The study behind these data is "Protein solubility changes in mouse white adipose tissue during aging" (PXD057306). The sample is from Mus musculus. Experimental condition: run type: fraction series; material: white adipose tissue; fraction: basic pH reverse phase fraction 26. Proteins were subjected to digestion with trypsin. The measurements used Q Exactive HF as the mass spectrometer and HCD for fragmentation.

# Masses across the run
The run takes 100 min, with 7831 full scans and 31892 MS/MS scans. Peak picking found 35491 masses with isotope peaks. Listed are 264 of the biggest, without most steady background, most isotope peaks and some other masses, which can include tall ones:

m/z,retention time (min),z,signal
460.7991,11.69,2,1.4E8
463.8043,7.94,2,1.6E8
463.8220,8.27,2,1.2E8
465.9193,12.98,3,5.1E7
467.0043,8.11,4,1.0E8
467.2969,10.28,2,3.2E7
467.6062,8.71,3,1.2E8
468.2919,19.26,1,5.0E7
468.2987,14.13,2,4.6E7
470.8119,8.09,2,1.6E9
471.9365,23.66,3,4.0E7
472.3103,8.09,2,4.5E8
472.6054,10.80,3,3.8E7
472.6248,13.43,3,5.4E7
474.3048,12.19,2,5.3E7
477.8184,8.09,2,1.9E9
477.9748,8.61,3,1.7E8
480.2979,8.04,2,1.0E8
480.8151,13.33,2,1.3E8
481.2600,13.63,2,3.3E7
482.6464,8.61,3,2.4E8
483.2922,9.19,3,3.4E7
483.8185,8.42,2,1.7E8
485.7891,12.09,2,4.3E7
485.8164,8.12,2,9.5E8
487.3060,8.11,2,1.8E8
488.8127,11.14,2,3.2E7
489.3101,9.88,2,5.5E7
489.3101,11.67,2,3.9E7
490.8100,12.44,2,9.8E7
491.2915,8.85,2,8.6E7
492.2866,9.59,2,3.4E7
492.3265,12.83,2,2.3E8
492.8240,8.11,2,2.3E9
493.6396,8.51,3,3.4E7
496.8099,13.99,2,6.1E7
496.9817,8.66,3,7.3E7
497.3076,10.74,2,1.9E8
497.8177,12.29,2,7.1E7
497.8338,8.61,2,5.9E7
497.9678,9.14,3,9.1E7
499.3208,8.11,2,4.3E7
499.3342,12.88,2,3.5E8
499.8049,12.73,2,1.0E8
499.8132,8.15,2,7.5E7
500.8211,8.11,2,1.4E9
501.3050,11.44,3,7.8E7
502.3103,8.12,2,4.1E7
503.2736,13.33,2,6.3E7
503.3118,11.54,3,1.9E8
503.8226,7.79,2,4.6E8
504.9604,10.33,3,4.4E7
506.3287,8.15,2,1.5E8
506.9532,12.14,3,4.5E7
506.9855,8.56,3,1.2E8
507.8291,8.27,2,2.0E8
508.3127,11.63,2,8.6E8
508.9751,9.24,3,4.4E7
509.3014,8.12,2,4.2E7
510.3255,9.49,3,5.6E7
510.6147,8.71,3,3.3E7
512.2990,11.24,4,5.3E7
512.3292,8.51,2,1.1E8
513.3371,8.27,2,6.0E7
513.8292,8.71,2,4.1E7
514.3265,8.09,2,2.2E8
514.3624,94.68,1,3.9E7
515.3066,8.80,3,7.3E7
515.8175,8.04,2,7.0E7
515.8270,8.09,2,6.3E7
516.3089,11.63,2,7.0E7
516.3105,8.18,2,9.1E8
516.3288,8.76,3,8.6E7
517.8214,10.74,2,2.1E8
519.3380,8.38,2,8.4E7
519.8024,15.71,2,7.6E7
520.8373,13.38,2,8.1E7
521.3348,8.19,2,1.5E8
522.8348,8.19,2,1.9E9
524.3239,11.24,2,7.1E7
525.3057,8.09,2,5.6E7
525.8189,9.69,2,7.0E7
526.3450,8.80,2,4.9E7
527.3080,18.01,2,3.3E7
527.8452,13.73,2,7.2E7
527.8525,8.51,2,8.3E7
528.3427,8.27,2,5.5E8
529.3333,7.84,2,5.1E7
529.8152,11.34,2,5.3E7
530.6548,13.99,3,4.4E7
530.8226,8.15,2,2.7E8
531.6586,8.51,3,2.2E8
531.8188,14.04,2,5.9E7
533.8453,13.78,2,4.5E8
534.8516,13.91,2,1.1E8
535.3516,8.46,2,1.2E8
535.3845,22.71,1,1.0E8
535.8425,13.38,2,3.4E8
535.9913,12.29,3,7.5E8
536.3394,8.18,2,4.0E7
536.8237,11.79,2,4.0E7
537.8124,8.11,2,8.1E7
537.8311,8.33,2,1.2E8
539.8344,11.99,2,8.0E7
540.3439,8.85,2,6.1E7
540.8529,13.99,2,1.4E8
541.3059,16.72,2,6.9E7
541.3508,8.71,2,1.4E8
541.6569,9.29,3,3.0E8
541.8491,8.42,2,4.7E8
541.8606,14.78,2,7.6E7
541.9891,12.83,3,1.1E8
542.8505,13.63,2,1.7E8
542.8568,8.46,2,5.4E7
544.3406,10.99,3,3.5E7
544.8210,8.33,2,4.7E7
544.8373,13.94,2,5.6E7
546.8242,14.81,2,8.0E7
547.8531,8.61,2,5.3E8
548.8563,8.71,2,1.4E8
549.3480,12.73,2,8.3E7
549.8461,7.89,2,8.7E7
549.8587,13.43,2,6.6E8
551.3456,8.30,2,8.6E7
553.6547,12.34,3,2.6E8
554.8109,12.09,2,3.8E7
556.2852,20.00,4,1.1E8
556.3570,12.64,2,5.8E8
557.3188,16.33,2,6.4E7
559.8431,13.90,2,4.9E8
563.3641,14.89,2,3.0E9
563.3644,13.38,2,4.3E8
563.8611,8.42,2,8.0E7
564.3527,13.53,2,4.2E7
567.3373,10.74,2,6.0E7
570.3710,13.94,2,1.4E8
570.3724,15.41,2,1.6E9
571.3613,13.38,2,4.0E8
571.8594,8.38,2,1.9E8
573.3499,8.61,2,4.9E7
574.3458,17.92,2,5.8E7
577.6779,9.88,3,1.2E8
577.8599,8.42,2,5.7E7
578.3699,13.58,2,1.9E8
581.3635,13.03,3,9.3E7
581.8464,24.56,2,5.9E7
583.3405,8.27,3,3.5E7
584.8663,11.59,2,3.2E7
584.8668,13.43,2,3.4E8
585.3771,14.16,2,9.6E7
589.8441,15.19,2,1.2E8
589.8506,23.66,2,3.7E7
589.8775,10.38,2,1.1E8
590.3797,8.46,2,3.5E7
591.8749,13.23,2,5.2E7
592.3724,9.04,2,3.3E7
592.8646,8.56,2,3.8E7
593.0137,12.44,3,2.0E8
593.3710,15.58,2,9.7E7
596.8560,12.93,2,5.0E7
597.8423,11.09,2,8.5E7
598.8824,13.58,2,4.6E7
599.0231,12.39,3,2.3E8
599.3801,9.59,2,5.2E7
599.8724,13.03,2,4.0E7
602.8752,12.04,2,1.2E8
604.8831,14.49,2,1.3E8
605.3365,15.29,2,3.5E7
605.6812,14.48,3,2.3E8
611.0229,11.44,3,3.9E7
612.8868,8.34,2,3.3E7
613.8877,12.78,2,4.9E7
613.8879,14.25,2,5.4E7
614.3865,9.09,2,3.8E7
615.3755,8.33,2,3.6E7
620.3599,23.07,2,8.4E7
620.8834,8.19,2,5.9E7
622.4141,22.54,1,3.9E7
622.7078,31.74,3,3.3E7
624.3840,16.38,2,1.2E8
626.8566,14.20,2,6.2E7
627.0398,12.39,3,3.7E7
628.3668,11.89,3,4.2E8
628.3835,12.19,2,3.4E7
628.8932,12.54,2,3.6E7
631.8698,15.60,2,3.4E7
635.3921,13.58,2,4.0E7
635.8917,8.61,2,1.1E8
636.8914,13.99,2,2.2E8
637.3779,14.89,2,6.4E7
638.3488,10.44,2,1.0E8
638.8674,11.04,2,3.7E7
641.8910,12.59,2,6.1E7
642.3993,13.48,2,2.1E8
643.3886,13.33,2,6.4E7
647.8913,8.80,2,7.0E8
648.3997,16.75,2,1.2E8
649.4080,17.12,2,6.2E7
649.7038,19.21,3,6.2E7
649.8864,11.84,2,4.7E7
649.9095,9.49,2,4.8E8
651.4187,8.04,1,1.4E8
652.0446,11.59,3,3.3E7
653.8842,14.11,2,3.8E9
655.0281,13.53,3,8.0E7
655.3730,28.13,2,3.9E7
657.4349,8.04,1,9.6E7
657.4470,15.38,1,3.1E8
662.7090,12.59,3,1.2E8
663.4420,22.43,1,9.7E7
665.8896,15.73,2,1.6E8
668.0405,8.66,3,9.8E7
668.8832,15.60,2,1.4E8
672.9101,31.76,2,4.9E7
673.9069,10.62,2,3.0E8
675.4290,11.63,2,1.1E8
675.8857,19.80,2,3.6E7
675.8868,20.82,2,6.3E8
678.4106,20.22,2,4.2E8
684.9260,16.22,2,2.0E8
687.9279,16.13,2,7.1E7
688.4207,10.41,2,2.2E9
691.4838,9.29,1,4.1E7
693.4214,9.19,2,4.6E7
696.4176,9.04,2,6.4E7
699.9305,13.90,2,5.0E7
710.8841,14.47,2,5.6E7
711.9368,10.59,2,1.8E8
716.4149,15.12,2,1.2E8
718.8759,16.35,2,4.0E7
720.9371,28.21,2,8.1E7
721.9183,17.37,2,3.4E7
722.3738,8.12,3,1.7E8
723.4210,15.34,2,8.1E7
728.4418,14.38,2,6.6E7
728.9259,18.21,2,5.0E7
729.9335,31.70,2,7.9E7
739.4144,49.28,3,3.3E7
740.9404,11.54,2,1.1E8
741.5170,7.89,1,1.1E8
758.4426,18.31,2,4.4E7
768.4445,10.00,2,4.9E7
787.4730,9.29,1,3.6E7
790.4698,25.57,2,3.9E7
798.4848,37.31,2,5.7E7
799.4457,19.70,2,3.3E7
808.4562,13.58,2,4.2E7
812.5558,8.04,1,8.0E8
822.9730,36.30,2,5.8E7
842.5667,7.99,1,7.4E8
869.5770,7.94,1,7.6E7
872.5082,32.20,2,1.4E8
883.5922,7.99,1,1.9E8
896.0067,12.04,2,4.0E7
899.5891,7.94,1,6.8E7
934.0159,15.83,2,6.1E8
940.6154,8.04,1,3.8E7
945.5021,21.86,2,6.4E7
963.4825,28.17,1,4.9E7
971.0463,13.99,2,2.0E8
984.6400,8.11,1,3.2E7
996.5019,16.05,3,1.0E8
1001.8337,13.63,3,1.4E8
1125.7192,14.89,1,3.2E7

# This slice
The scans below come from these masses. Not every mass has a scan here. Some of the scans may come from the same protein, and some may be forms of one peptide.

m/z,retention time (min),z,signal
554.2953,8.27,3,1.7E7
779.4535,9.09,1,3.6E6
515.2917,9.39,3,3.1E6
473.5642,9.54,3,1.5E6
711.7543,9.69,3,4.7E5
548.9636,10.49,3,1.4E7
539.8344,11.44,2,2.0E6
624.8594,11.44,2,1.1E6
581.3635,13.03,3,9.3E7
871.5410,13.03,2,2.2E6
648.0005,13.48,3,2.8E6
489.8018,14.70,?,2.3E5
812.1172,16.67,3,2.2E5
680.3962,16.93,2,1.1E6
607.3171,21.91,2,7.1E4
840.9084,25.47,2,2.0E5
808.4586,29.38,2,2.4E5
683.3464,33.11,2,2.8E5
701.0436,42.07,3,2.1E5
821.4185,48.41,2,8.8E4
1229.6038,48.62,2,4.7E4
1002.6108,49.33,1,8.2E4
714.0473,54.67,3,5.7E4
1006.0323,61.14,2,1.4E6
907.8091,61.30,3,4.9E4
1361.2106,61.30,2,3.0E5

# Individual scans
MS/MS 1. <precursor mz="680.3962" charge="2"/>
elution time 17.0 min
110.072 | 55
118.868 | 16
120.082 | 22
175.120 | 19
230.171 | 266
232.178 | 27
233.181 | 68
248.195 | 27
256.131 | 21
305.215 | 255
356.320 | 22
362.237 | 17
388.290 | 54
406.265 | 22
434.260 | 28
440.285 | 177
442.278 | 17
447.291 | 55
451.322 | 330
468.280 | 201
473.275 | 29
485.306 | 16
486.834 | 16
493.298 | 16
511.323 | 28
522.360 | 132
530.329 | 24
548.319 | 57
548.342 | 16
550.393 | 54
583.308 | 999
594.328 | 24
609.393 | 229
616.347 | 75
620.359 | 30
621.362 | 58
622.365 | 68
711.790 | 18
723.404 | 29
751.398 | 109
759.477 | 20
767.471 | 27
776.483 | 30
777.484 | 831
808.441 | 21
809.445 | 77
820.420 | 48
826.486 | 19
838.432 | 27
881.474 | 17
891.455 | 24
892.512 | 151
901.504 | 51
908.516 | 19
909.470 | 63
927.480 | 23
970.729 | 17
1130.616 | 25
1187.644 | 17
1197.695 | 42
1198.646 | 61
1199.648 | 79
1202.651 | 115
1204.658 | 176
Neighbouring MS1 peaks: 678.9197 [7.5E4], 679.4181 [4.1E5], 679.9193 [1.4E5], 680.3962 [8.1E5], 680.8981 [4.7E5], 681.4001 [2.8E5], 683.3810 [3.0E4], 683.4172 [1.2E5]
Marked peaks: 256.131 int(PAS); 305.215 whole tag; 440.285 a1; 451.322 y1; 468.280 b1; 522.360 y2; 583.308 b2; 609.393 y3; 723.404 a4; 751.398 b4; 759.477 y5-H2O; 777.484 y5; 820.420 b5-H2O; 838.432 b5; 881.474 a6; 891.455 b6-H2O; 892.512 y6; 909.470 b6
Match: [TMTpro]-YDPASAK[TMTpro] (fairly confident, 95%)

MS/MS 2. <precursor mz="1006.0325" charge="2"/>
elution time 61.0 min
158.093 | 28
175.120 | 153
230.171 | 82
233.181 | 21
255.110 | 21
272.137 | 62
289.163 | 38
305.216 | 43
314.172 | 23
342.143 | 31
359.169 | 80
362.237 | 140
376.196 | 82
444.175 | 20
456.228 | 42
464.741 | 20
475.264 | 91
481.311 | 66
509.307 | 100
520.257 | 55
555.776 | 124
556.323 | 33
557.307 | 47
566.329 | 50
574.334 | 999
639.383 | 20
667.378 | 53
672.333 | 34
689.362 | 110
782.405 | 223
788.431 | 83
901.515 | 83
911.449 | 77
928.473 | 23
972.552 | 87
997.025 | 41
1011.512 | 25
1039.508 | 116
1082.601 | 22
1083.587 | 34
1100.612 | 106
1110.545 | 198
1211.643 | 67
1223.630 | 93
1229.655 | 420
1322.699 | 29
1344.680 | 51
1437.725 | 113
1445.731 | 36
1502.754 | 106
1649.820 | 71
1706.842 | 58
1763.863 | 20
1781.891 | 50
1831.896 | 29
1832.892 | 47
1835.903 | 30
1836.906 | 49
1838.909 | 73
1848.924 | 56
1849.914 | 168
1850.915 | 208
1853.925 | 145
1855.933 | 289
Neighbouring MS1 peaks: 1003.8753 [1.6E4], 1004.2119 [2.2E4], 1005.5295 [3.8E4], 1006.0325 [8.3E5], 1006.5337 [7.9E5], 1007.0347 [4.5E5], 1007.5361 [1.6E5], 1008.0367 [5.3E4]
Marked peaks: 158.093 y1-NH3; 175.120 y1; 272.137 y2-NH3; 289.163 y2; 305.216 whole tag; 314.172 int(VDV); 359.169 y3-NH3; 362.237 b1; 376.196 y3; 444.175 int(DEQA); 475.264 y4; 481.311 a2; 509.307 b2; 556.323 y5-H2O; 557.307 y5-NH3; 566.329 b3; 574.334 y5; 639.383 a4; 667.378 b4; 672.333 y6-NH3; 689.362 y6; 782.405 b5; 788.431 y7; 901.515 y8; 911.449 b6; 972.552 y9; 997.025 precursor-H2O++; 1011.512 a7; 1039.508 b7; 1082.601 y10-H2O; 1083.587 y10-NH3; 1100.612 y10; 1110.545 b8; 1211.643 y11-H2O; 1223.630 b9; 1229.655 y11; 1322.699 b10; 1344.680 y12; 1437.725 b11; 1445.731 y13; 1502.754 y14; 1649.820 y15
Match: [TMTpro]-GFGTDEQAIVDVVSNR (confident, 99%)

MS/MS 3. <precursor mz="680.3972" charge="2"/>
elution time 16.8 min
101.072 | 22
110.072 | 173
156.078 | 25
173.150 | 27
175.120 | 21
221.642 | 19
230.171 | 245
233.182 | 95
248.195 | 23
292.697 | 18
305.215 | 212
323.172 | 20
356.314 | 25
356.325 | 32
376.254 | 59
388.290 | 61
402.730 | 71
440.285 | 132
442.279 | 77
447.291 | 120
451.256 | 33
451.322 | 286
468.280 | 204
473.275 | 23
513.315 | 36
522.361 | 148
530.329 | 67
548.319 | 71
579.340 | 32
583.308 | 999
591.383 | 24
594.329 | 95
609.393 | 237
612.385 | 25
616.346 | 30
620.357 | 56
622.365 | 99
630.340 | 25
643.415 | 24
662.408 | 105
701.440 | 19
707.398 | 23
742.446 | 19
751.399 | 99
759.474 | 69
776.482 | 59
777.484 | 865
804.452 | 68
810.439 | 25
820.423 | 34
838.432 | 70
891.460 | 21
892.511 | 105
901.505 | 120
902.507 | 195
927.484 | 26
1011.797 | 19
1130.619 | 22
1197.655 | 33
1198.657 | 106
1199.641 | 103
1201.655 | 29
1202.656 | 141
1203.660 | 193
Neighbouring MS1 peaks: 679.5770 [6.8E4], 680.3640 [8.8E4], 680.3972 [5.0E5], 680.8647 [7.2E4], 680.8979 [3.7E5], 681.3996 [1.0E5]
The same precursor as scan 1 and at about the same time. The peaks in common include scan 1's b2, b4, b5, y1, y2, y3, y5 and y6.
Marked peaks: 305.215 whole tag; 440.285 a1; 451.322 y1; 468.280 b1; 522.361 y2; 583.308 b2; 591.383 y3-H2O; 609.393 y3; 751.399 b4; 759.474 y5-H2O; 777.484 y5; 810.439 a5; 820.423 b5-H2O; 838.432 b5; 891.460 b6-H2O; 892.511 y6
Match: [TMTpro]-YDPASAK[TMTpro] (fairly confident, 95%)
Probable second peptide in the scan: [TMTpro]-AAM[Oxidation]LGQEDPPQHGLPR/3 at m/z 679.69, with 175.120 y1; 442.279 y4; 447.291 b2; 579.340 y5; 594.329 b3; 707.398 y6; 804.452 y7; 901.505 y8

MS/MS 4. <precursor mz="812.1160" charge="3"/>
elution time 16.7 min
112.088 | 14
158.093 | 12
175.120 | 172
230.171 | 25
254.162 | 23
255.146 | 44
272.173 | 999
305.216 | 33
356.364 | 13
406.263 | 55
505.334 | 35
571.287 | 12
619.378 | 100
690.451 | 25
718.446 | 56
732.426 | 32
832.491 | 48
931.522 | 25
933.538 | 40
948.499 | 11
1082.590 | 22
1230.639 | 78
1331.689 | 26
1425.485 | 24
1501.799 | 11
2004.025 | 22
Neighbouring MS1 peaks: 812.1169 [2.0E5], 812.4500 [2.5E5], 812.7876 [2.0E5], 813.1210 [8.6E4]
Marked peaks: 112.088 R-NH3 immonium; 158.093 y1-NH3; 175.120 y1; 254.162 y2-H2O; 255.146 y2-NH3; 272.173 y2; 305.216 whole tag; 406.263 b1; 505.334 b2; 571.287 y5; 619.378 b3; 690.451 a4; 718.446 b4; 732.426 int(K[TMTpro]PSD); 832.491 b5; 931.522 int(PGQSEK[TMTpro]); 933.538 b6; 1501.799 y11
Match: [TMTpro]-TVNVNTPGQSEK[TMTpro]PSDPR (confident, 99%)

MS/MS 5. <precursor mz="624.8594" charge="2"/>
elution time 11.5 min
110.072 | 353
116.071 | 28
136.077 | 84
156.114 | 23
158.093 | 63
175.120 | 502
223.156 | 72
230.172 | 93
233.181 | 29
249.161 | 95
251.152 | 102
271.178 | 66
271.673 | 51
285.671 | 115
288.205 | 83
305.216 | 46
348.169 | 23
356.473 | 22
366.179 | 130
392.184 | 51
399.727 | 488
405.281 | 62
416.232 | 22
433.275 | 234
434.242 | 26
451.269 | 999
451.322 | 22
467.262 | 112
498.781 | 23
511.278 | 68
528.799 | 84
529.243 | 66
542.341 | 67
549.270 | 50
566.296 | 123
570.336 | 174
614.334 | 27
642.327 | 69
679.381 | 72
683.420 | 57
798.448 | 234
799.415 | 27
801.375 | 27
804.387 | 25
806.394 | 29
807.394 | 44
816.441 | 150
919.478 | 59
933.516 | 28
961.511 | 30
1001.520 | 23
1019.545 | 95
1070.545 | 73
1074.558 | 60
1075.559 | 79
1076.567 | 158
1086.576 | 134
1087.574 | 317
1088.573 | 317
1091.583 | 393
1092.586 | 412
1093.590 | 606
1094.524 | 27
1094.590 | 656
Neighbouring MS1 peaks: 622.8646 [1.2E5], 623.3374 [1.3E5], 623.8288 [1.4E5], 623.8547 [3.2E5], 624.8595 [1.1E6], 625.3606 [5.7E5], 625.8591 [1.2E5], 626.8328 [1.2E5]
Marked peaks: 110.072 H immonium; 136.077 Y immonium; 158.093 y1-NH3; 175.120 y1; 223.156 int(HL-CO); 251.152 int(HL); 271.178 y2-NH3; 288.205 y2; 305.216 whole tag; 366.179 int(HLD); 392.184 int(LDY); 399.727 b4++; 405.281 a1; 433.275 b1; 434.242 y3-NH3; 451.269 y3; 528.799 b6-H2O++; 529.243 int(HLDY); 542.341 a2; 549.270 y4-NH3; 566.296 y4; 570.336 b2; 679.381 y5; 683.420 b3; 798.448 b4; 799.415 y6-NH3; 816.441 y6; 933.516 a5; 961.511 b5
Match: [TMTpro]-QHLDYIR (confident, 99%)

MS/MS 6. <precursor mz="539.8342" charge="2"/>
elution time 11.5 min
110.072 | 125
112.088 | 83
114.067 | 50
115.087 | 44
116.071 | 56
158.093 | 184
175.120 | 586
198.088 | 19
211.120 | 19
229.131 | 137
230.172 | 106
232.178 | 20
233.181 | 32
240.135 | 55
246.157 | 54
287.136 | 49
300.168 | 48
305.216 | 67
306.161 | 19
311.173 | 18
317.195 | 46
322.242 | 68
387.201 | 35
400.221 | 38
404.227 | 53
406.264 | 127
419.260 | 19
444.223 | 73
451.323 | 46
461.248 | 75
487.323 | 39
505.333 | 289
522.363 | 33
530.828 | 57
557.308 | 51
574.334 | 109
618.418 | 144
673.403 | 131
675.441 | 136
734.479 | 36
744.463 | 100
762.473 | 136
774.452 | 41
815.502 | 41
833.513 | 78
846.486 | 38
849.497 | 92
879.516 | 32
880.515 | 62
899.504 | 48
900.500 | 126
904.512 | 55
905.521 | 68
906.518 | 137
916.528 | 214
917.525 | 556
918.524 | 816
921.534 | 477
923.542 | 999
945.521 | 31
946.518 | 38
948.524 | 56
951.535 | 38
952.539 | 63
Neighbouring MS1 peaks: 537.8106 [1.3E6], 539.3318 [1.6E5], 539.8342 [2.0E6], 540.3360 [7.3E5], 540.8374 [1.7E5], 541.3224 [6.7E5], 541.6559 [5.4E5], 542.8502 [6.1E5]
Marked peaks: 112.088 R-NH3 immonium; 158.093 y1-NH3; 175.120 y1; 229.131 y2-NH3; 246.157 y2; 287.136 int(GSAA); 300.168 y3-NH3; 305.216 whole tag; 317.195 y3; 387.201 y4-NH3; 404.227 y4; 406.264 b1; 444.223 y5-NH3; 461.248 y5; 487.323 b2-H2O; 505.333 b2; 530.828 precursor-H2O++; 557.308 y6-NH3; 574.334 y6; 618.418 b3; 673.403 y7; 675.441 b4; 734.479 a5; 744.463 b5-H2O; 762.473 b5; 815.502 b6-H2O; 833.513 b6
Match: [TMTpro]-TVIGSAAR (confident, 99%)

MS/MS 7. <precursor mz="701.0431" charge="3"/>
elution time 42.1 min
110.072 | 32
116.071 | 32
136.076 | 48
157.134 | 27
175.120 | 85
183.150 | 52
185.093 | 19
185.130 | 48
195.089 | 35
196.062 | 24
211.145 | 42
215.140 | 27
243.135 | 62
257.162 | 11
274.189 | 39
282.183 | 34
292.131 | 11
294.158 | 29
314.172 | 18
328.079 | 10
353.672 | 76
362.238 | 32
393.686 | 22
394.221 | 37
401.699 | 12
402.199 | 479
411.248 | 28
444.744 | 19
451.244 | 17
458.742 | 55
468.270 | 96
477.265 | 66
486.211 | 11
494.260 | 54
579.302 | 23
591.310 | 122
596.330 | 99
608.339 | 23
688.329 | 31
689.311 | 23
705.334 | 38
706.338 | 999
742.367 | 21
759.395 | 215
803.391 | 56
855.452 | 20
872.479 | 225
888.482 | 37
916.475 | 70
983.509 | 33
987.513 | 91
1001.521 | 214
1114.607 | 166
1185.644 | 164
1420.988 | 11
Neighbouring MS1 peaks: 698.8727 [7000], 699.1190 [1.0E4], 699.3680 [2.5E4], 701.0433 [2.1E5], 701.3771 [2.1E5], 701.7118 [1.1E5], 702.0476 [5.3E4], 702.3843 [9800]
Marked peaks: 110.072 H immonium; 136.076 Y immonium; 157.134 int(LA-CO); 175.120 y1; 183.150 int(PL-CO); 185.130 int(LA); 195.089 int(GH); 211.145 int(PL); 215.140 int(LE-CO); 243.135 int(LE); 257.162 y2-NH3; 274.189 y2; 282.183 int(PLA); 292.131 int(YQ); 294.158 int(GHV); 314.172 int(ALE); 362.238 b1; 394.221 y3-NH3; 411.248 y3; 451.244 y4-NH3; 468.270 y4; 477.265 b2; 486.211 int(YQGH); 579.302 y5-NH3; 591.310 b3; 596.330 y5; 688.329 b4-H2O; 689.311 b4-NH3; 706.338 b4; 742.367 y6-NH3; 759.395 y6; 803.391 b5; 855.452 y7-NH3; 872.479 y7; 888.482 a6; 916.475 b6; 983.509 y8-H2O; 987.513 b7; 1001.521 y8; 1114.607 y9; 1185.644 y10
Match: [TMTpro]-GDNDPLALELYQGHVR (confident, 99%)

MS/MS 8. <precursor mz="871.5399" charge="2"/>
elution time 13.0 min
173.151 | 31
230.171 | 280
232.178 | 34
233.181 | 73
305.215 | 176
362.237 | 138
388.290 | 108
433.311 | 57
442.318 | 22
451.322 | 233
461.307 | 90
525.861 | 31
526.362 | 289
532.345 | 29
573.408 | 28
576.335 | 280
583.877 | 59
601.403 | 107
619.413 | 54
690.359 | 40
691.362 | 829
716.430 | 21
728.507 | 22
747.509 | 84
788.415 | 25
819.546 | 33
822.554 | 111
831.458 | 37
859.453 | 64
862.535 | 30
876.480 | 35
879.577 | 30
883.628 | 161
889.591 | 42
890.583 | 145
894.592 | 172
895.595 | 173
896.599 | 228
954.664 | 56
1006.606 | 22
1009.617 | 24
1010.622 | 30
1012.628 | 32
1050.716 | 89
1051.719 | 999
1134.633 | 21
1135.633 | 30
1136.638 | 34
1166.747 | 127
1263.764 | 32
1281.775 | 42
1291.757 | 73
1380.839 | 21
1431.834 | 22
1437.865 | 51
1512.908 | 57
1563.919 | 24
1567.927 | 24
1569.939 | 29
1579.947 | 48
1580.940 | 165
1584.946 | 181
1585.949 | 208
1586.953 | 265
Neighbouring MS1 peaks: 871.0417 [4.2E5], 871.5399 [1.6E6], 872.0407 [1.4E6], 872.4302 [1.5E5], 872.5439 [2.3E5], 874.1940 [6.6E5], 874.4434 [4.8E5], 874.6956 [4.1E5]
Marked peaks: 305.215 whole tag; 362.237 b1; 433.311 a2; 451.322 y1; 461.307 b2; 526.362 y4++; 576.335 b3; 583.877 y5++; 601.403 int(PAK[TMTpro]); 691.362 b4; 716.430 int(DPAK[TMTpro]); 788.415 b5; 831.458 a6; 859.453 b6; 862.535 precursor-H2O++; 883.628 y2; 954.664 y3; 1051.719 y4; 1166.747 y5; 1263.764 y6-H2O; 1281.775 y6; 1291.757 b7; 1380.839 y7
Match: [TMTpro]-GVDDPAK[TMTpro]K[TMTpro] (confident, 99%)

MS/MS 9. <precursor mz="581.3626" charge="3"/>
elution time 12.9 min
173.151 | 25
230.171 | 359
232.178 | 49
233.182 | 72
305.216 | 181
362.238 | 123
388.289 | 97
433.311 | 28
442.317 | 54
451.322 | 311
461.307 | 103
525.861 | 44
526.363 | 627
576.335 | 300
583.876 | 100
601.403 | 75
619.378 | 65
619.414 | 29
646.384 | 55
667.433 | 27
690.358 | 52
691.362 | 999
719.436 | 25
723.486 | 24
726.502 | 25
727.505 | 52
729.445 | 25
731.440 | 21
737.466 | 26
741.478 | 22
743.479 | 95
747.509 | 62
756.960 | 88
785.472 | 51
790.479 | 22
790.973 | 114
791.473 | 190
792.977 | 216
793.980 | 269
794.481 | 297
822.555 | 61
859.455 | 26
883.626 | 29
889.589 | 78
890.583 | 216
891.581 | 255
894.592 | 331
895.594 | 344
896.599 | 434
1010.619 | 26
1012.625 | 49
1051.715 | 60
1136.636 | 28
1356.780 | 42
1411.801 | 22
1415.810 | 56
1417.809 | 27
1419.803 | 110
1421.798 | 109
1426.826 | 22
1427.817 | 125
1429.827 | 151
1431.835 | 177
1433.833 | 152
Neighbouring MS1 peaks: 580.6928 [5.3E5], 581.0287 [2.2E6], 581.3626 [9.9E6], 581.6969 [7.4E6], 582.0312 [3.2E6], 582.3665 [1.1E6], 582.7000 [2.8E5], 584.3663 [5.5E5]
The same neutral mass as scan 8, at another charge and at about the same time. The peaks in common include scan 8's b3, b4, b6, y1, y2, y4, y4++ and y5++.
Marked peaks: 305.216 whole tag; 362.238 b1; 433.311 a2; 442.317 y2++; 451.322 y1; 461.307 b2; 526.363 y4++; 576.335 b3; 583.876 y5++; 601.403 int(PAK[TMTpro]); 646.384 b7++; 691.362 b4; 859.455 b6; 883.626 y2; 1051.715 y4
Match: [TMTpro]-GVDDPAK[TMTpro]K[TMTpro] (confident, 99%)

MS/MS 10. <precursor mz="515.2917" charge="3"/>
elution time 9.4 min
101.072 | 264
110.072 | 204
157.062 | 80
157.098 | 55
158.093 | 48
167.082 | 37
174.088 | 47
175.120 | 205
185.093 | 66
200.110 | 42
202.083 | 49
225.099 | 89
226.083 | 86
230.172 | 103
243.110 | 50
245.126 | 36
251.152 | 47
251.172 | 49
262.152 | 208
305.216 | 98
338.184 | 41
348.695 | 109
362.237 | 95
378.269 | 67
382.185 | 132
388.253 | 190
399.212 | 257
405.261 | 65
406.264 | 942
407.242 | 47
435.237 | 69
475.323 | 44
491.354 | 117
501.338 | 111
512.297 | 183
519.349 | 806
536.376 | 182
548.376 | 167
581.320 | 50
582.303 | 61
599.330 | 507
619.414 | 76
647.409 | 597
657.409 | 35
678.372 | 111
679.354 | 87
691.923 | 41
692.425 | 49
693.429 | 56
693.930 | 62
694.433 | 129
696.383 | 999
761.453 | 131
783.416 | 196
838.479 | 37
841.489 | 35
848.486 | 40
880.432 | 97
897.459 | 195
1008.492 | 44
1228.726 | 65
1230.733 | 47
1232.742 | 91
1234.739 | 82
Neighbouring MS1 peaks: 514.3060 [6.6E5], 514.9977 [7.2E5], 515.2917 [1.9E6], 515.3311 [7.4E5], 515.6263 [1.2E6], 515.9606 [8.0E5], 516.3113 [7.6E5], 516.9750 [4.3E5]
Marked peaks: 101.072 Q immonium; 110.072 H immonium; 157.098 int(SP-CO); 158.093 y1-NH3; 167.082 int(SP-H2O); 174.088 int(NS-CO); 175.120 y1; 185.093 int(SP); 200.110 y3++; 202.083 int(NS); 225.099 int(HS); 243.110 int(QN); 245.126 y2-NH3; 251.152 int(LH); 262.152 y2; 305.216 whole tag; 338.184 int(SLH); 348.695 y6++; 378.269 a1; 382.185 y3-NH3; 399.212 y3; 406.264 b1; 435.237 int(PSLH); 491.354 a2; 501.338 b2-H2O; 512.297 y4; 519.349 b2; 581.320 y5-H2O; 582.303 y5-NH3; 599.330 y5; 619.414 a3; 647.409 b3; 678.372 y6-H2O; 679.354 y6-NH3; 696.383 y6; 761.453 b4; 783.416 y7; 848.486 b5; 880.432 y8-NH3; 897.459 y8; 1008.492 y9-NH3
Match: [TMTpro]-TLQNSPSLHSR (confident, 99%)

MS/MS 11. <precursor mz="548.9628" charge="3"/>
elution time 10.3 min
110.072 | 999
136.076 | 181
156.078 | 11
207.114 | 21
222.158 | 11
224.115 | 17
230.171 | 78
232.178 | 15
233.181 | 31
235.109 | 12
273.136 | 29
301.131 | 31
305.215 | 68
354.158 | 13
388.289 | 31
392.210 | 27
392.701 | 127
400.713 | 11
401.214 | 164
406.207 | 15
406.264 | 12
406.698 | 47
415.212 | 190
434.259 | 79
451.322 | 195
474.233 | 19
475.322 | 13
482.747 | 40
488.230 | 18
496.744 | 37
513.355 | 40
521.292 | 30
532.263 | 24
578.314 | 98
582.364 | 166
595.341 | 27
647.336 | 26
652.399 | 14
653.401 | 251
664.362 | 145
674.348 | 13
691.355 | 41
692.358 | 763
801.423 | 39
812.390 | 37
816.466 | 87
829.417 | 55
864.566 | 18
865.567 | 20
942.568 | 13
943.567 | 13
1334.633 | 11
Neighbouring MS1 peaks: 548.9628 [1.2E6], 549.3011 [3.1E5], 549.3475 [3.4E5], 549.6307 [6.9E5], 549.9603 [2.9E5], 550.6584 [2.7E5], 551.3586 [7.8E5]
Marked peaks: 110.072 H immonium; 136.076 Y immonium; 207.114 int(YA-CO); 235.109 int(YA); 273.136 int(HY-CO); 301.131 int(HY); 305.215 whole tag; 406.207 b5-H2O++; 406.264 a1; 406.698 b5-NH3++; 415.212 b5++; 434.259 b1; 451.322 y1; 488.230 b6-NH3++; 496.744 b6++; 521.292 b2; 532.263 b7++; 578.314 b3; 582.364 y2; 653.401 y3; 664.362 a4; 674.348 b4-H2O; 692.358 b4; 801.423 a5; 812.390 b5-NH3; 816.466 y4; 829.417 b5
Match: [TMTpro]-ESGNHYAMK[TMTpro] (confident, 99%)

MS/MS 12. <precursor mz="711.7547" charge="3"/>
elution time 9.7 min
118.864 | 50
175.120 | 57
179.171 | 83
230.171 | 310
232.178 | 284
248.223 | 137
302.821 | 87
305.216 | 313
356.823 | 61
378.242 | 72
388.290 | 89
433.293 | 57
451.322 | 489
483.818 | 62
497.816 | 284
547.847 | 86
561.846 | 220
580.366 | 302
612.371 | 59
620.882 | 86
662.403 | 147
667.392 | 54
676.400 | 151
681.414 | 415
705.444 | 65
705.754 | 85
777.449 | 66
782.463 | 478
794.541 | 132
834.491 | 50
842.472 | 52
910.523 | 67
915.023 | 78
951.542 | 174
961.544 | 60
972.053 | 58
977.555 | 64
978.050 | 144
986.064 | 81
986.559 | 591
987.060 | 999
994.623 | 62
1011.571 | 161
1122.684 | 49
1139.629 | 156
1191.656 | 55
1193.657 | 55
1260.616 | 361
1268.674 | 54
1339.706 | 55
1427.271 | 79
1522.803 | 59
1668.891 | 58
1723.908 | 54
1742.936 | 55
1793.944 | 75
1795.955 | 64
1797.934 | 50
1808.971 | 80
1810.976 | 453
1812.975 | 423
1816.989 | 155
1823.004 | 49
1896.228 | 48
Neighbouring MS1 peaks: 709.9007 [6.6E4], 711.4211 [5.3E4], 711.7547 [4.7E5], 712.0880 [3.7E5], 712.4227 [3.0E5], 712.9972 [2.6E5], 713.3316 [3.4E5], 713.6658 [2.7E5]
Marked peaks: 305.216 whole tag; 433.293 b3++; 451.322 y1; 497.816 b4++; 561.846 b5++; 580.366 y2; 612.371 b6++; 667.392 b7-H2O++; 676.400 b7++; 681.414 y3; 705.754 precursor-H2O+++; 777.449 b9++; 782.463 y4; 794.541 b2; 910.523 y5; 994.623 b4; 1011.571 y6; 1122.684 b5; 1139.629 y7; 1268.674 y8; 1339.706 y9
Match: [TMTpro]-GK[TMTpro]AEQTQTTEK[TMTpro] (confident, 99%)

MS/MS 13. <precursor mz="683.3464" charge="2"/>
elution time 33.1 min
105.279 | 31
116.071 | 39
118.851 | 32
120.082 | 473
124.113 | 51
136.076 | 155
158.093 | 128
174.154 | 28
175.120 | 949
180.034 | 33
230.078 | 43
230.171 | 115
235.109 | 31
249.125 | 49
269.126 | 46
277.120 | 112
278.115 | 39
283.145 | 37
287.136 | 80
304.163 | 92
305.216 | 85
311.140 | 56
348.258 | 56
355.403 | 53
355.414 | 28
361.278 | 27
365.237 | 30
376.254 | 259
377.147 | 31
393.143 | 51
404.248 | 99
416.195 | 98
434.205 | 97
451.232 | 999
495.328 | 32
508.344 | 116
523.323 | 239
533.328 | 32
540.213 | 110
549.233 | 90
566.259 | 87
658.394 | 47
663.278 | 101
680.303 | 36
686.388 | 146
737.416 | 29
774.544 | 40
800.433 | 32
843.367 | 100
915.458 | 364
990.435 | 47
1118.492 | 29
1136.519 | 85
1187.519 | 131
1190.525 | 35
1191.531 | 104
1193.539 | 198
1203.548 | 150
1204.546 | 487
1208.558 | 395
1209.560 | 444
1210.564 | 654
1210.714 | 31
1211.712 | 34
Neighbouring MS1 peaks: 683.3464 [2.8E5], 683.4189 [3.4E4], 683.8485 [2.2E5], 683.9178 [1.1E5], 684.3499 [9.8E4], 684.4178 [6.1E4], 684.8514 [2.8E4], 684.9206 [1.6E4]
Marked peaks: 120.082 F immonium; 136.076 Y immonium; 158.093 y1-NH3; 175.120 y1; 230.078 int(ND); 249.125 int(FE-CO); 277.120 int(FE); 278.115 int(YN); 283.145 int(FY-CO); 287.136 y2-NH3; 304.163 y2; 305.216 whole tag; 311.140 int(FY); 348.258 a1; 376.254 b1; 377.147 int(NDF); 393.143 int(YND); 434.205 y3-NH3; 451.232 y3; 495.328 a2; 523.323 b2; 540.213 int(FYND); 549.233 y4-NH3; 566.259 y4; 658.394 a3; 663.278 y5-NH3; 680.303 y5; 686.388 b3; 800.433 b4; 843.367 y6; 915.458 b5; 990.435 y7
Match: [TMTpro]-AFYNDFER (confident, 99%)

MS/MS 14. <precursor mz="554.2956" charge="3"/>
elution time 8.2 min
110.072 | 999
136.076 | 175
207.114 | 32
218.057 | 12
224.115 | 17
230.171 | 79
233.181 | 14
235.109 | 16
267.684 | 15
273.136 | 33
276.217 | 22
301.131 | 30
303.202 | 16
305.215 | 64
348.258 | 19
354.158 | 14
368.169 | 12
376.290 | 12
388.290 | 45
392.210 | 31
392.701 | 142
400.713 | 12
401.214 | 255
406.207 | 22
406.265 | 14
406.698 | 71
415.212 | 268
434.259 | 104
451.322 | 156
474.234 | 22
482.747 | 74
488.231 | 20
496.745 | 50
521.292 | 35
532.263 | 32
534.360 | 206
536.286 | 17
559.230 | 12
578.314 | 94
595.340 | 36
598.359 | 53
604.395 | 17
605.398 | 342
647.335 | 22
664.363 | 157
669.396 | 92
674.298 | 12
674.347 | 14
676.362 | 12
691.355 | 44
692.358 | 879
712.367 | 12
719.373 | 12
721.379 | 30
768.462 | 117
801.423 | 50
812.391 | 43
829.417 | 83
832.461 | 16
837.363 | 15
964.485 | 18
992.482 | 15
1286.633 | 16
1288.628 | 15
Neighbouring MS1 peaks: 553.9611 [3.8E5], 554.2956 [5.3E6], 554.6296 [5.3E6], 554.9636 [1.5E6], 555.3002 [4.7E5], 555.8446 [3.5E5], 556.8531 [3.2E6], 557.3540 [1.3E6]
Against scan 11, the neutral mass is about 16.00 Da heavier. Recurring here: scan 11's b2, b3, b4, b5, b5++, b6++, b7++ and y1. Moved by the same mass: that scan's y2 to 598.359, y3 to 669.396, y4 to 832.461.
Marked peaks: 110.072 H immonium; 136.076 Y immonium; 207.114 int(YA-CO); 235.109 int(YA); 273.136 int(HY-CO); 301.131 int(HY); 305.215 whole tag; 406.207 b5-H2O++; 406.265 a1; 406.698 b5-NH3++; 415.212 b5++; 434.259 b1; 451.322 y1; 488.231 b6-NH3++; 496.745 b6++; 521.292 b2; 532.263 b7++; 534.360 y2-CH4SO; 578.314 b3; 598.359 y2; 605.398 y3-CH4SO; 664.363 a4; 669.396 y3; 674.347 b4-H2O; 692.358 b4; 768.462 y4-CH4SO; 801.423 a5; 812.391 b5-NH3; 829.417 b5; 832.461 y4; 964.485 a6; 992.482 b6
Match: [TMTpro]-ESGNHYAM[Oxidation]K[TMTpro] (confident, 99%)

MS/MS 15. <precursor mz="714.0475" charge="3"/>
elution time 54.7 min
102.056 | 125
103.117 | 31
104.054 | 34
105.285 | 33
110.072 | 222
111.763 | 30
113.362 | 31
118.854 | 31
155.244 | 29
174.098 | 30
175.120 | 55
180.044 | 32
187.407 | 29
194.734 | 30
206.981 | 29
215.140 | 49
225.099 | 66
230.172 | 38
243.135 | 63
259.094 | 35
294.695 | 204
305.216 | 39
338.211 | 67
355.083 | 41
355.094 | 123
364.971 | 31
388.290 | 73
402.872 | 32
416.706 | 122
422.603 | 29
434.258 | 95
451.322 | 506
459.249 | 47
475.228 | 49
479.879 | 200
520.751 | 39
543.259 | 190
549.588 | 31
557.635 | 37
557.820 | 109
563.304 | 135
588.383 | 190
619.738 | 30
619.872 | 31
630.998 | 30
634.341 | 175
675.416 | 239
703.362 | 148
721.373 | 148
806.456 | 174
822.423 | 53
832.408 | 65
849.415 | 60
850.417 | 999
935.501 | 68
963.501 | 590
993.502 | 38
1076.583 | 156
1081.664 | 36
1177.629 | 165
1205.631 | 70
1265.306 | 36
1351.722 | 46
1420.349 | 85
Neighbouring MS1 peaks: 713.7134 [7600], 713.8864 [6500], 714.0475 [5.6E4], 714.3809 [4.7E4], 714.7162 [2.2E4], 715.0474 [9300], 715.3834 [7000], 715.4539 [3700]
Marked peaks: 102.056 E immonium; 104.054 M immonium; 110.072 H immonium; 215.140 int(EI-CO); 225.099 int(SH); 243.135 int(EI); 259.094 int(EE); 294.695 y2++; 305.216 whole tag; 338.211 y3++; 434.258 b1; 451.322 y1; 459.249 y5-H2O++; 563.304 b2; 588.383 y2; 634.341 b3; 675.416 y3; 703.362 b4-H2O; 721.373 b4; 806.456 y4; 822.423 a5; 832.408 b5-H2O; 850.417 b5; 935.501 y5; 963.501 b6; 1076.583 b7; 1177.629 y7; 1205.631 b8
Match: [TMTpro]-EEASEILEEMSHK[TMTpro] (confident, 99%)

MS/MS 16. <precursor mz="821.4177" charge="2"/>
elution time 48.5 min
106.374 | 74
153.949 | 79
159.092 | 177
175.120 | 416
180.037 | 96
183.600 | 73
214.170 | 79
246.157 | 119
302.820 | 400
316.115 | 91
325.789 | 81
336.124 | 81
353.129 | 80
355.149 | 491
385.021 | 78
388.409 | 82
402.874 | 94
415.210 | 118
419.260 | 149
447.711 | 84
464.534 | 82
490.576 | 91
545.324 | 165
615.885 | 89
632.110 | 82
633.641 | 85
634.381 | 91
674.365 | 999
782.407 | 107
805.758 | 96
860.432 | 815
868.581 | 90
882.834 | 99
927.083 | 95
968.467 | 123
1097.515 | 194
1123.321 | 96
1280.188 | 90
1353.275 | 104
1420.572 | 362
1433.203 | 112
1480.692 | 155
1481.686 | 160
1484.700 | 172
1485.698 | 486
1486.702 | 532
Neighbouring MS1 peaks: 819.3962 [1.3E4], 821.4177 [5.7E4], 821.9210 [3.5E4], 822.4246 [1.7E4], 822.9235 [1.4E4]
Marked peaks: 159.092 W immonium; 175.120 y1; 246.157 y2; 316.115 int(ADE); 415.210 y3-NH3; 419.260 b1; 545.324 y4; 674.365 y5; 782.407 b4; 860.432 y7; 968.467 b6; 1097.515 b7
Match: [TMTpro]-NTFDADELWAR (confident, 99%)

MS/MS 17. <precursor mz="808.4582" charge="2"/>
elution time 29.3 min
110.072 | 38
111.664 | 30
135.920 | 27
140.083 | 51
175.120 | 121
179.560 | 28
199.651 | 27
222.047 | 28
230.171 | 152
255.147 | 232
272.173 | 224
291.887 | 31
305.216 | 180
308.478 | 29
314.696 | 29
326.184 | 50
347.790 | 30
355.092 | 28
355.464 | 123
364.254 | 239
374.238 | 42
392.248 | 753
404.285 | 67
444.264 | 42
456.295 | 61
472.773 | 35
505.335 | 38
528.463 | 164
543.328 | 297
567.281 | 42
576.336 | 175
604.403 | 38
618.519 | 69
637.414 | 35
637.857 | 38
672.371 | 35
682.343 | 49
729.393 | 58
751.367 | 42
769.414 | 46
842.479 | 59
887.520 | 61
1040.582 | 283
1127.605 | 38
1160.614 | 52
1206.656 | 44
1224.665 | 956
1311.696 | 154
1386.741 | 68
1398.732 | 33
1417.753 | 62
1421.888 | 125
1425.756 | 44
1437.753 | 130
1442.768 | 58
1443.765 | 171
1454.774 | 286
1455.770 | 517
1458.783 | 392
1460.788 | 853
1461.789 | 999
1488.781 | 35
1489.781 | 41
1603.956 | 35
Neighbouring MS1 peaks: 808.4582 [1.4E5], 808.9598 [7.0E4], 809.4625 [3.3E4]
Marked peaks: 175.120 y1; 255.147 y2-NH3; 272.173 y2; 305.216 whole tag; 326.184 y3-NH3; 364.254 a1; 392.248 b1; 456.295 y4; 543.328 y5; 576.336 b3; 672.371 y6; 729.393 y7; 842.479 y8; 887.520 b6; 1040.582 y10; 1127.605 y11; 1160.614 b9; 1206.656 y12-H2O; 1224.665 y12
Match: [TMTpro]-SPSPTLGESLAPR (confident, 99%)

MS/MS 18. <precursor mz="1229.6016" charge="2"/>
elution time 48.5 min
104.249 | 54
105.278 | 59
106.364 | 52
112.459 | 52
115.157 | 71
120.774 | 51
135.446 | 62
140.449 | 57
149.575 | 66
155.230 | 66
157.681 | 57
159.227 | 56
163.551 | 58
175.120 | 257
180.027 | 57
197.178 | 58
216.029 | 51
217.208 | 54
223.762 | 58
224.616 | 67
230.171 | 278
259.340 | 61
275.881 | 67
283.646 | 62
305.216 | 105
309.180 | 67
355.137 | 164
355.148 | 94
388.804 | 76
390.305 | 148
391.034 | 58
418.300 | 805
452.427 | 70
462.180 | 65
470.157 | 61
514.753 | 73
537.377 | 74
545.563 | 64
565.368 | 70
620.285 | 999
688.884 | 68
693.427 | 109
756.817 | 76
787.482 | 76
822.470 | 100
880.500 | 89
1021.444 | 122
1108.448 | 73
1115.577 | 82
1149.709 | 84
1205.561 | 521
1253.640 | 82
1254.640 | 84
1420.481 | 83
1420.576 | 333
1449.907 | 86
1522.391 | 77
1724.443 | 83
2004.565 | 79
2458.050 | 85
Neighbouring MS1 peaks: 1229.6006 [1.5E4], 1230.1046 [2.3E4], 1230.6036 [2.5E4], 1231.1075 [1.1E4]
Marked peaks: 175.120 y1; 305.216 whole tag; 390.305 a1; 418.300 b1; 537.377 a2; 565.368 b2; 620.285 y5; 693.427 b3; 822.470 b4; 1021.444 y10; 1205.561 y12; 1253.640 b9; 1254.640 b9 13C
Match: [TMTpro]-LFQEGSTADALGTGADGQMER (fairly confident, 90%)

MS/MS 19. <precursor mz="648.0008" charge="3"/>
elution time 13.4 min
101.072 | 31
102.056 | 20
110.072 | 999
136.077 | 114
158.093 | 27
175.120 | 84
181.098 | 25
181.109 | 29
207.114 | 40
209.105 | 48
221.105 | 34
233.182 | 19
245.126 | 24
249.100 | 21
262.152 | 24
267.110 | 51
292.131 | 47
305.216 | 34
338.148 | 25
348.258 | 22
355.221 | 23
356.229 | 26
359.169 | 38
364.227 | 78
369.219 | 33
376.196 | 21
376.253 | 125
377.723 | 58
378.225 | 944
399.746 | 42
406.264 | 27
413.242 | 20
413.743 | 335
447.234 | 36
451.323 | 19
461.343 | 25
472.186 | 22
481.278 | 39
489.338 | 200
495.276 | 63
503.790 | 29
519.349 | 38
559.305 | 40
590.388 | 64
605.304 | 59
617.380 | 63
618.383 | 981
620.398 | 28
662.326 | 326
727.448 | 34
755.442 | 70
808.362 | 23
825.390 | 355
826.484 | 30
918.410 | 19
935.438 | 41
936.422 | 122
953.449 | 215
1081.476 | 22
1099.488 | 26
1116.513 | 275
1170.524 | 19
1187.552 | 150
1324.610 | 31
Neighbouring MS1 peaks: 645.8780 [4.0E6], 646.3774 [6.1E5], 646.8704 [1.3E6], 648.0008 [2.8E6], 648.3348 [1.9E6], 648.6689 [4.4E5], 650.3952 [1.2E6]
Marked peaks: 101.072 Q immonium; 102.056 E immonium; 110.072 H immonium; 136.077 Y immonium; 158.093 y1-NH3; 175.120 y1; 181.109 int(HA-CO); 209.105 int(HA); 245.126 y2-NH3; 249.100 int(EH-H2O); 262.152 y2; 267.110 int(EH); 292.131 int(YQ); 305.216 whole tag; 338.148 int(EHA); 348.258 a1; 359.169 y3-NH3; 369.219 b4-H2O++; 376.196 y3; 376.253 b1; 378.225 b4++; 413.743 b5++; 447.234 y4; 461.343 a2; 489.338 b2; 495.276 b6++; 559.305 b7++; 590.388 a3; 605.304 y6; 618.383 b3; 662.326 y7; 727.448 a4; 755.442 b4; 808.362 y8-NH3; 825.390 y8; 826.484 b5; 935.438 y9-H2O; 936.422 y9-NH3; 953.449 y9; 1099.488 y10-NH3; 1116.513 y10; 1170.524 y11-NH3; 1187.552 y11; 1324.610 y12
Match: [TMTpro]-AIEHAYQYGGTANSR (confident, 99%)

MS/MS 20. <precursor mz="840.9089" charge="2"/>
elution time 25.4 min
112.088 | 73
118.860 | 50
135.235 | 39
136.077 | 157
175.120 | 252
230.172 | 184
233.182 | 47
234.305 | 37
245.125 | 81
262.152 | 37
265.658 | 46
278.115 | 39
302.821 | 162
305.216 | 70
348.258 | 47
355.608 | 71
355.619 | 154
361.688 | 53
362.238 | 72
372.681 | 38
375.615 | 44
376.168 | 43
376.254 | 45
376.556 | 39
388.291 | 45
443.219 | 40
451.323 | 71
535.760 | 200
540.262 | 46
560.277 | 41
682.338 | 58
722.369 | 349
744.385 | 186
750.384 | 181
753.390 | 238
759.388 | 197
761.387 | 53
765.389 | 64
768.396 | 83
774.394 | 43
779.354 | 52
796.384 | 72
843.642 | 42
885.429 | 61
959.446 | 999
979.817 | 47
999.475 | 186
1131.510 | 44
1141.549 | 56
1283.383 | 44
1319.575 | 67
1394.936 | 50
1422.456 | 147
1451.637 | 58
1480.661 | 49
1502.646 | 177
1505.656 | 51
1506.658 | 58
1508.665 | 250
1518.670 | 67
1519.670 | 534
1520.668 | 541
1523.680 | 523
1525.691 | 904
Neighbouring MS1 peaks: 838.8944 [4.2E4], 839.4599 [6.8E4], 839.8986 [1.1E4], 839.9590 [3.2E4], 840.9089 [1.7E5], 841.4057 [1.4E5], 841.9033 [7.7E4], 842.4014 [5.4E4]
Marked peaks: 112.088 R-NH3 immonium; 136.077 Y immonium; 175.120 y1; 245.125 y2-NH3; 262.152 y2; 305.216 whole tag; 362.238 b1; 376.168 y3-NH3; 540.262 y4; 682.338 y6; 722.369 b5; 779.354 y7-NH3; 796.384 y7; 885.429 b6; 959.446 y8; 999.475 b7; 1141.549 b9; 1319.575 y12
Match: [TMTpro]-GGSTDYNAAFMSR (confident, 99%)

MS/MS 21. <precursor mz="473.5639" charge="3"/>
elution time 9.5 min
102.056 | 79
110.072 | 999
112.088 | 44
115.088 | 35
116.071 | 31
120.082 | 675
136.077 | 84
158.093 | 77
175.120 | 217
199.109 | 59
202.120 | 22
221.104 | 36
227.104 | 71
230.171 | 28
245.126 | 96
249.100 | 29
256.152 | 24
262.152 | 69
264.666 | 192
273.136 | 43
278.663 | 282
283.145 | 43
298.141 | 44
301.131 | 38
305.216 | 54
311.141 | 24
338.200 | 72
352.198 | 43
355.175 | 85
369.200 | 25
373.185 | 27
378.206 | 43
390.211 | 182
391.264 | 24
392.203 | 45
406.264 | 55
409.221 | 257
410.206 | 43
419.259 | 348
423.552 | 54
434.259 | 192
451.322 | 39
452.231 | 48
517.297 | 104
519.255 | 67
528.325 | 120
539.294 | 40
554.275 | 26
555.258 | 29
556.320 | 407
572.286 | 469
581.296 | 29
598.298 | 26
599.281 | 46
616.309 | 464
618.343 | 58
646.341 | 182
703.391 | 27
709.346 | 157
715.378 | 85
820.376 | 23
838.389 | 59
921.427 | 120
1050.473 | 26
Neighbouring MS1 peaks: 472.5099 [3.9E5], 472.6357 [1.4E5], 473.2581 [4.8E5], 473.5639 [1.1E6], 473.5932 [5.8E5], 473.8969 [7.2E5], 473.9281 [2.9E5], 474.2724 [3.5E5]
Marked peaks: 102.056 E immonium; 110.072 H immonium; 112.088 R-NH3 immonium; 120.082 F immonium; 136.077 Y immonium; 158.093 y1-NH3; 175.120 y1; 245.126 y2-NH3; 262.152 y2; 273.136 int(HY-CO); 283.145 int(YF-CO); 301.131 int(HY); 305.216 whole tag; 311.141 int(YF); 355.175 y5++; 406.264 a1; 409.221 y3; 434.259 b1; 452.231 precursor-CH4SO+++; 517.297 b2-CH4SO; 554.275 y4-H2O; 555.258 y4-NH3; 572.286 y4; 581.296 b2; 646.341 b3-CH4SO; 709.346 y5; 820.376 y6-H2O; 838.389 y6; 921.427 y7-CH4SO
Match: [TMTpro]-EM[Oxidation]EHYFSR (confident, 99%)

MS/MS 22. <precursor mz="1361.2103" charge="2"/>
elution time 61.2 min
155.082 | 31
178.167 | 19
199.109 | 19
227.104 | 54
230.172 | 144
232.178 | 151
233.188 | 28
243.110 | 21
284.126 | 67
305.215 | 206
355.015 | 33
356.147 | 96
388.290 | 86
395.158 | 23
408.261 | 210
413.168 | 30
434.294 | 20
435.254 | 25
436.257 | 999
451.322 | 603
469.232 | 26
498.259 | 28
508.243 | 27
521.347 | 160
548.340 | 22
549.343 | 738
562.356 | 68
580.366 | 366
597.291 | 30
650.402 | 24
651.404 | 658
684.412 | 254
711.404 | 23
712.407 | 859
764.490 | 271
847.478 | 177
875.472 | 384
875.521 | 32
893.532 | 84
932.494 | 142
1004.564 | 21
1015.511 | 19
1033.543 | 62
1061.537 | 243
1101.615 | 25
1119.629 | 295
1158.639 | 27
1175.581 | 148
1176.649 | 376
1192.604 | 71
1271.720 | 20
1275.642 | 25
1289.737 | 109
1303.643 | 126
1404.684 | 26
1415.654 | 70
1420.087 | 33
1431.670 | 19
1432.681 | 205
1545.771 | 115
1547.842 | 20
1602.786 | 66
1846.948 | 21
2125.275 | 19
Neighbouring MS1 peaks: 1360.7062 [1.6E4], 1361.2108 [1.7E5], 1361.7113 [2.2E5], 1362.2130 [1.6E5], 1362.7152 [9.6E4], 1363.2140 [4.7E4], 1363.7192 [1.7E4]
Marked peaks: 155.082 int(GP); 199.109 int(PE-CO); 227.104 int(PE); 243.110 int(NQ); 284.126 int(GPE); 305.215 whole tag; 356.147 int(PEE); 408.261 a1; 413.168 int(GPEE); 434.294 y1-NH3; 436.257 b1; 451.322 y1; 469.232 int(PEEI); 521.347 a2; 549.343 b2; 562.356 y2-H2O; 580.366 y2; 651.404 y3; 684.412 a3; 712.407 b3; 764.490 y4; 847.478 a4; 875.472 b4; 875.521 y5-H2O; 893.532 y5; 932.494 b5; 1004.564 y6-H2O; 1033.543 a6; 1061.537 b6; 1101.615 y7-H2O; 1119.629 y7; 1158.639 y8-H2O; 1175.581 b7; 1176.649 y8; 1271.720 y9-H2O; 1275.642 a8; 1289.737 y9; 1303.643 b8; 1404.684 a9; 1415.654 b9-NH3; 1432.681 b9; 1545.771 b10; 1602.786 b11; 1846.948 y14
Match: [TMTpro]-MLYYGENQELGPEEIAEK[TMTpro] (confident, 99%)

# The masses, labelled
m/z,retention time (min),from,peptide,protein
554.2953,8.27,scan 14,[TMTpro]-ESGNHYAM[Oxidation]K[TMTpro],Prkaca
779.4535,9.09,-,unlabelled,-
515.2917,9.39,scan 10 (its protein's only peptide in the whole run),[TMTpro]-TLQNSPSLHSR,Pex16 (rests on one peptide)
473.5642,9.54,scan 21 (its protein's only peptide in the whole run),[TMTpro]-EM[Oxidation]EHYFSR,Pgm3 (rests on one peptide)
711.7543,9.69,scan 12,[TMTpro]-GK[TMTpro]AEQTQTTEK[TMTpro],Lama4
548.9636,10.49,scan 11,[TMTpro]-ESGNHYAMK[TMTpro],Prkaca
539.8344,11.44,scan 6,[TMTpro]-TVIGSAAR,Phldb1
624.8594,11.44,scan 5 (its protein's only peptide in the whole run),[TMTpro]-QHLDYIR,L3hypdh (rests on one peptide)
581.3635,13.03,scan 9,[TMTpro]-GVDDPAK[TMTpro]K[TMTpro],Ces1c
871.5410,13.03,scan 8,[TMTpro]-GVDDPAK[TMTpro]K[TMTpro],Ces1c
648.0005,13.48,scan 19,[TMTpro]-AIEHAYQYGGTANSR,Lama4
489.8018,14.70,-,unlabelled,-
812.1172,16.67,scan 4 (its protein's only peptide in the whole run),[TMTpro]-TVNVNTPGQSEK[TMTpro]PSDPR,Zc3h4 (rests on one peptide)
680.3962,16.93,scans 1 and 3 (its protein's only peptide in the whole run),[TMTpro]-YDPASAK[TMTpro],Ca13 (rests on one peptide)
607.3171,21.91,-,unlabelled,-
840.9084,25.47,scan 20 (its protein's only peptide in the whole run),[TMTpro]-GGSTDYNAAFMSR,Ighv2-5 (rests on one peptide)
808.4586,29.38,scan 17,[TMTpro]-SPSPTLGESLAPR,Phldb1
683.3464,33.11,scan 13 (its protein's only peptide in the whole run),[TMTpro]-AFYNDFER,Alox5 (rests on one peptide)
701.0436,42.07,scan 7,[TMTpro]-GDNDPLALELYQGHVR,Slit3
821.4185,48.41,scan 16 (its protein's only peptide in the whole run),[TMTpro]-NTFDADELWAR,Uri1 (rests on one peptide)
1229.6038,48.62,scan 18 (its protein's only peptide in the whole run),[TMTpro]-LFQEGSTADALGTGADGQMER,Il6st (rests on one peptide)
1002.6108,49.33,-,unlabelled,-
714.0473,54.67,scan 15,[TMTpro]-EEASEILEEMSHK[TMTpro],Gnpat
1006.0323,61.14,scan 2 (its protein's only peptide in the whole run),[TMTpro]-GFGTDEQAIVDVVSNR,Anxa7 (rests on one peptide)
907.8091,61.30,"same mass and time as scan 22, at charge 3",[TMTpro]-MLYYGENQELGPEEIAEK[TMTpro],Lama4
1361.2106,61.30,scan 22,[TMTpro]-MLYYGENQELGPEEIAEK[TMTpro],Lama4

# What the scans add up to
- Scans 6 and 17: 2 peptides of Pleckstrin homology-like domain family B member 1 (Phldb1, Q6PDH0). These scans cover residues 64-71 and 520-532 of its 1371 residues.
- Scans 12, 19 and 22: 3 peptides of Laminin subunit alpha-4 (Lama4, P97927). These scans cover residues 395-412, 1336-1346 and 1458-1472 of its 1816 residues.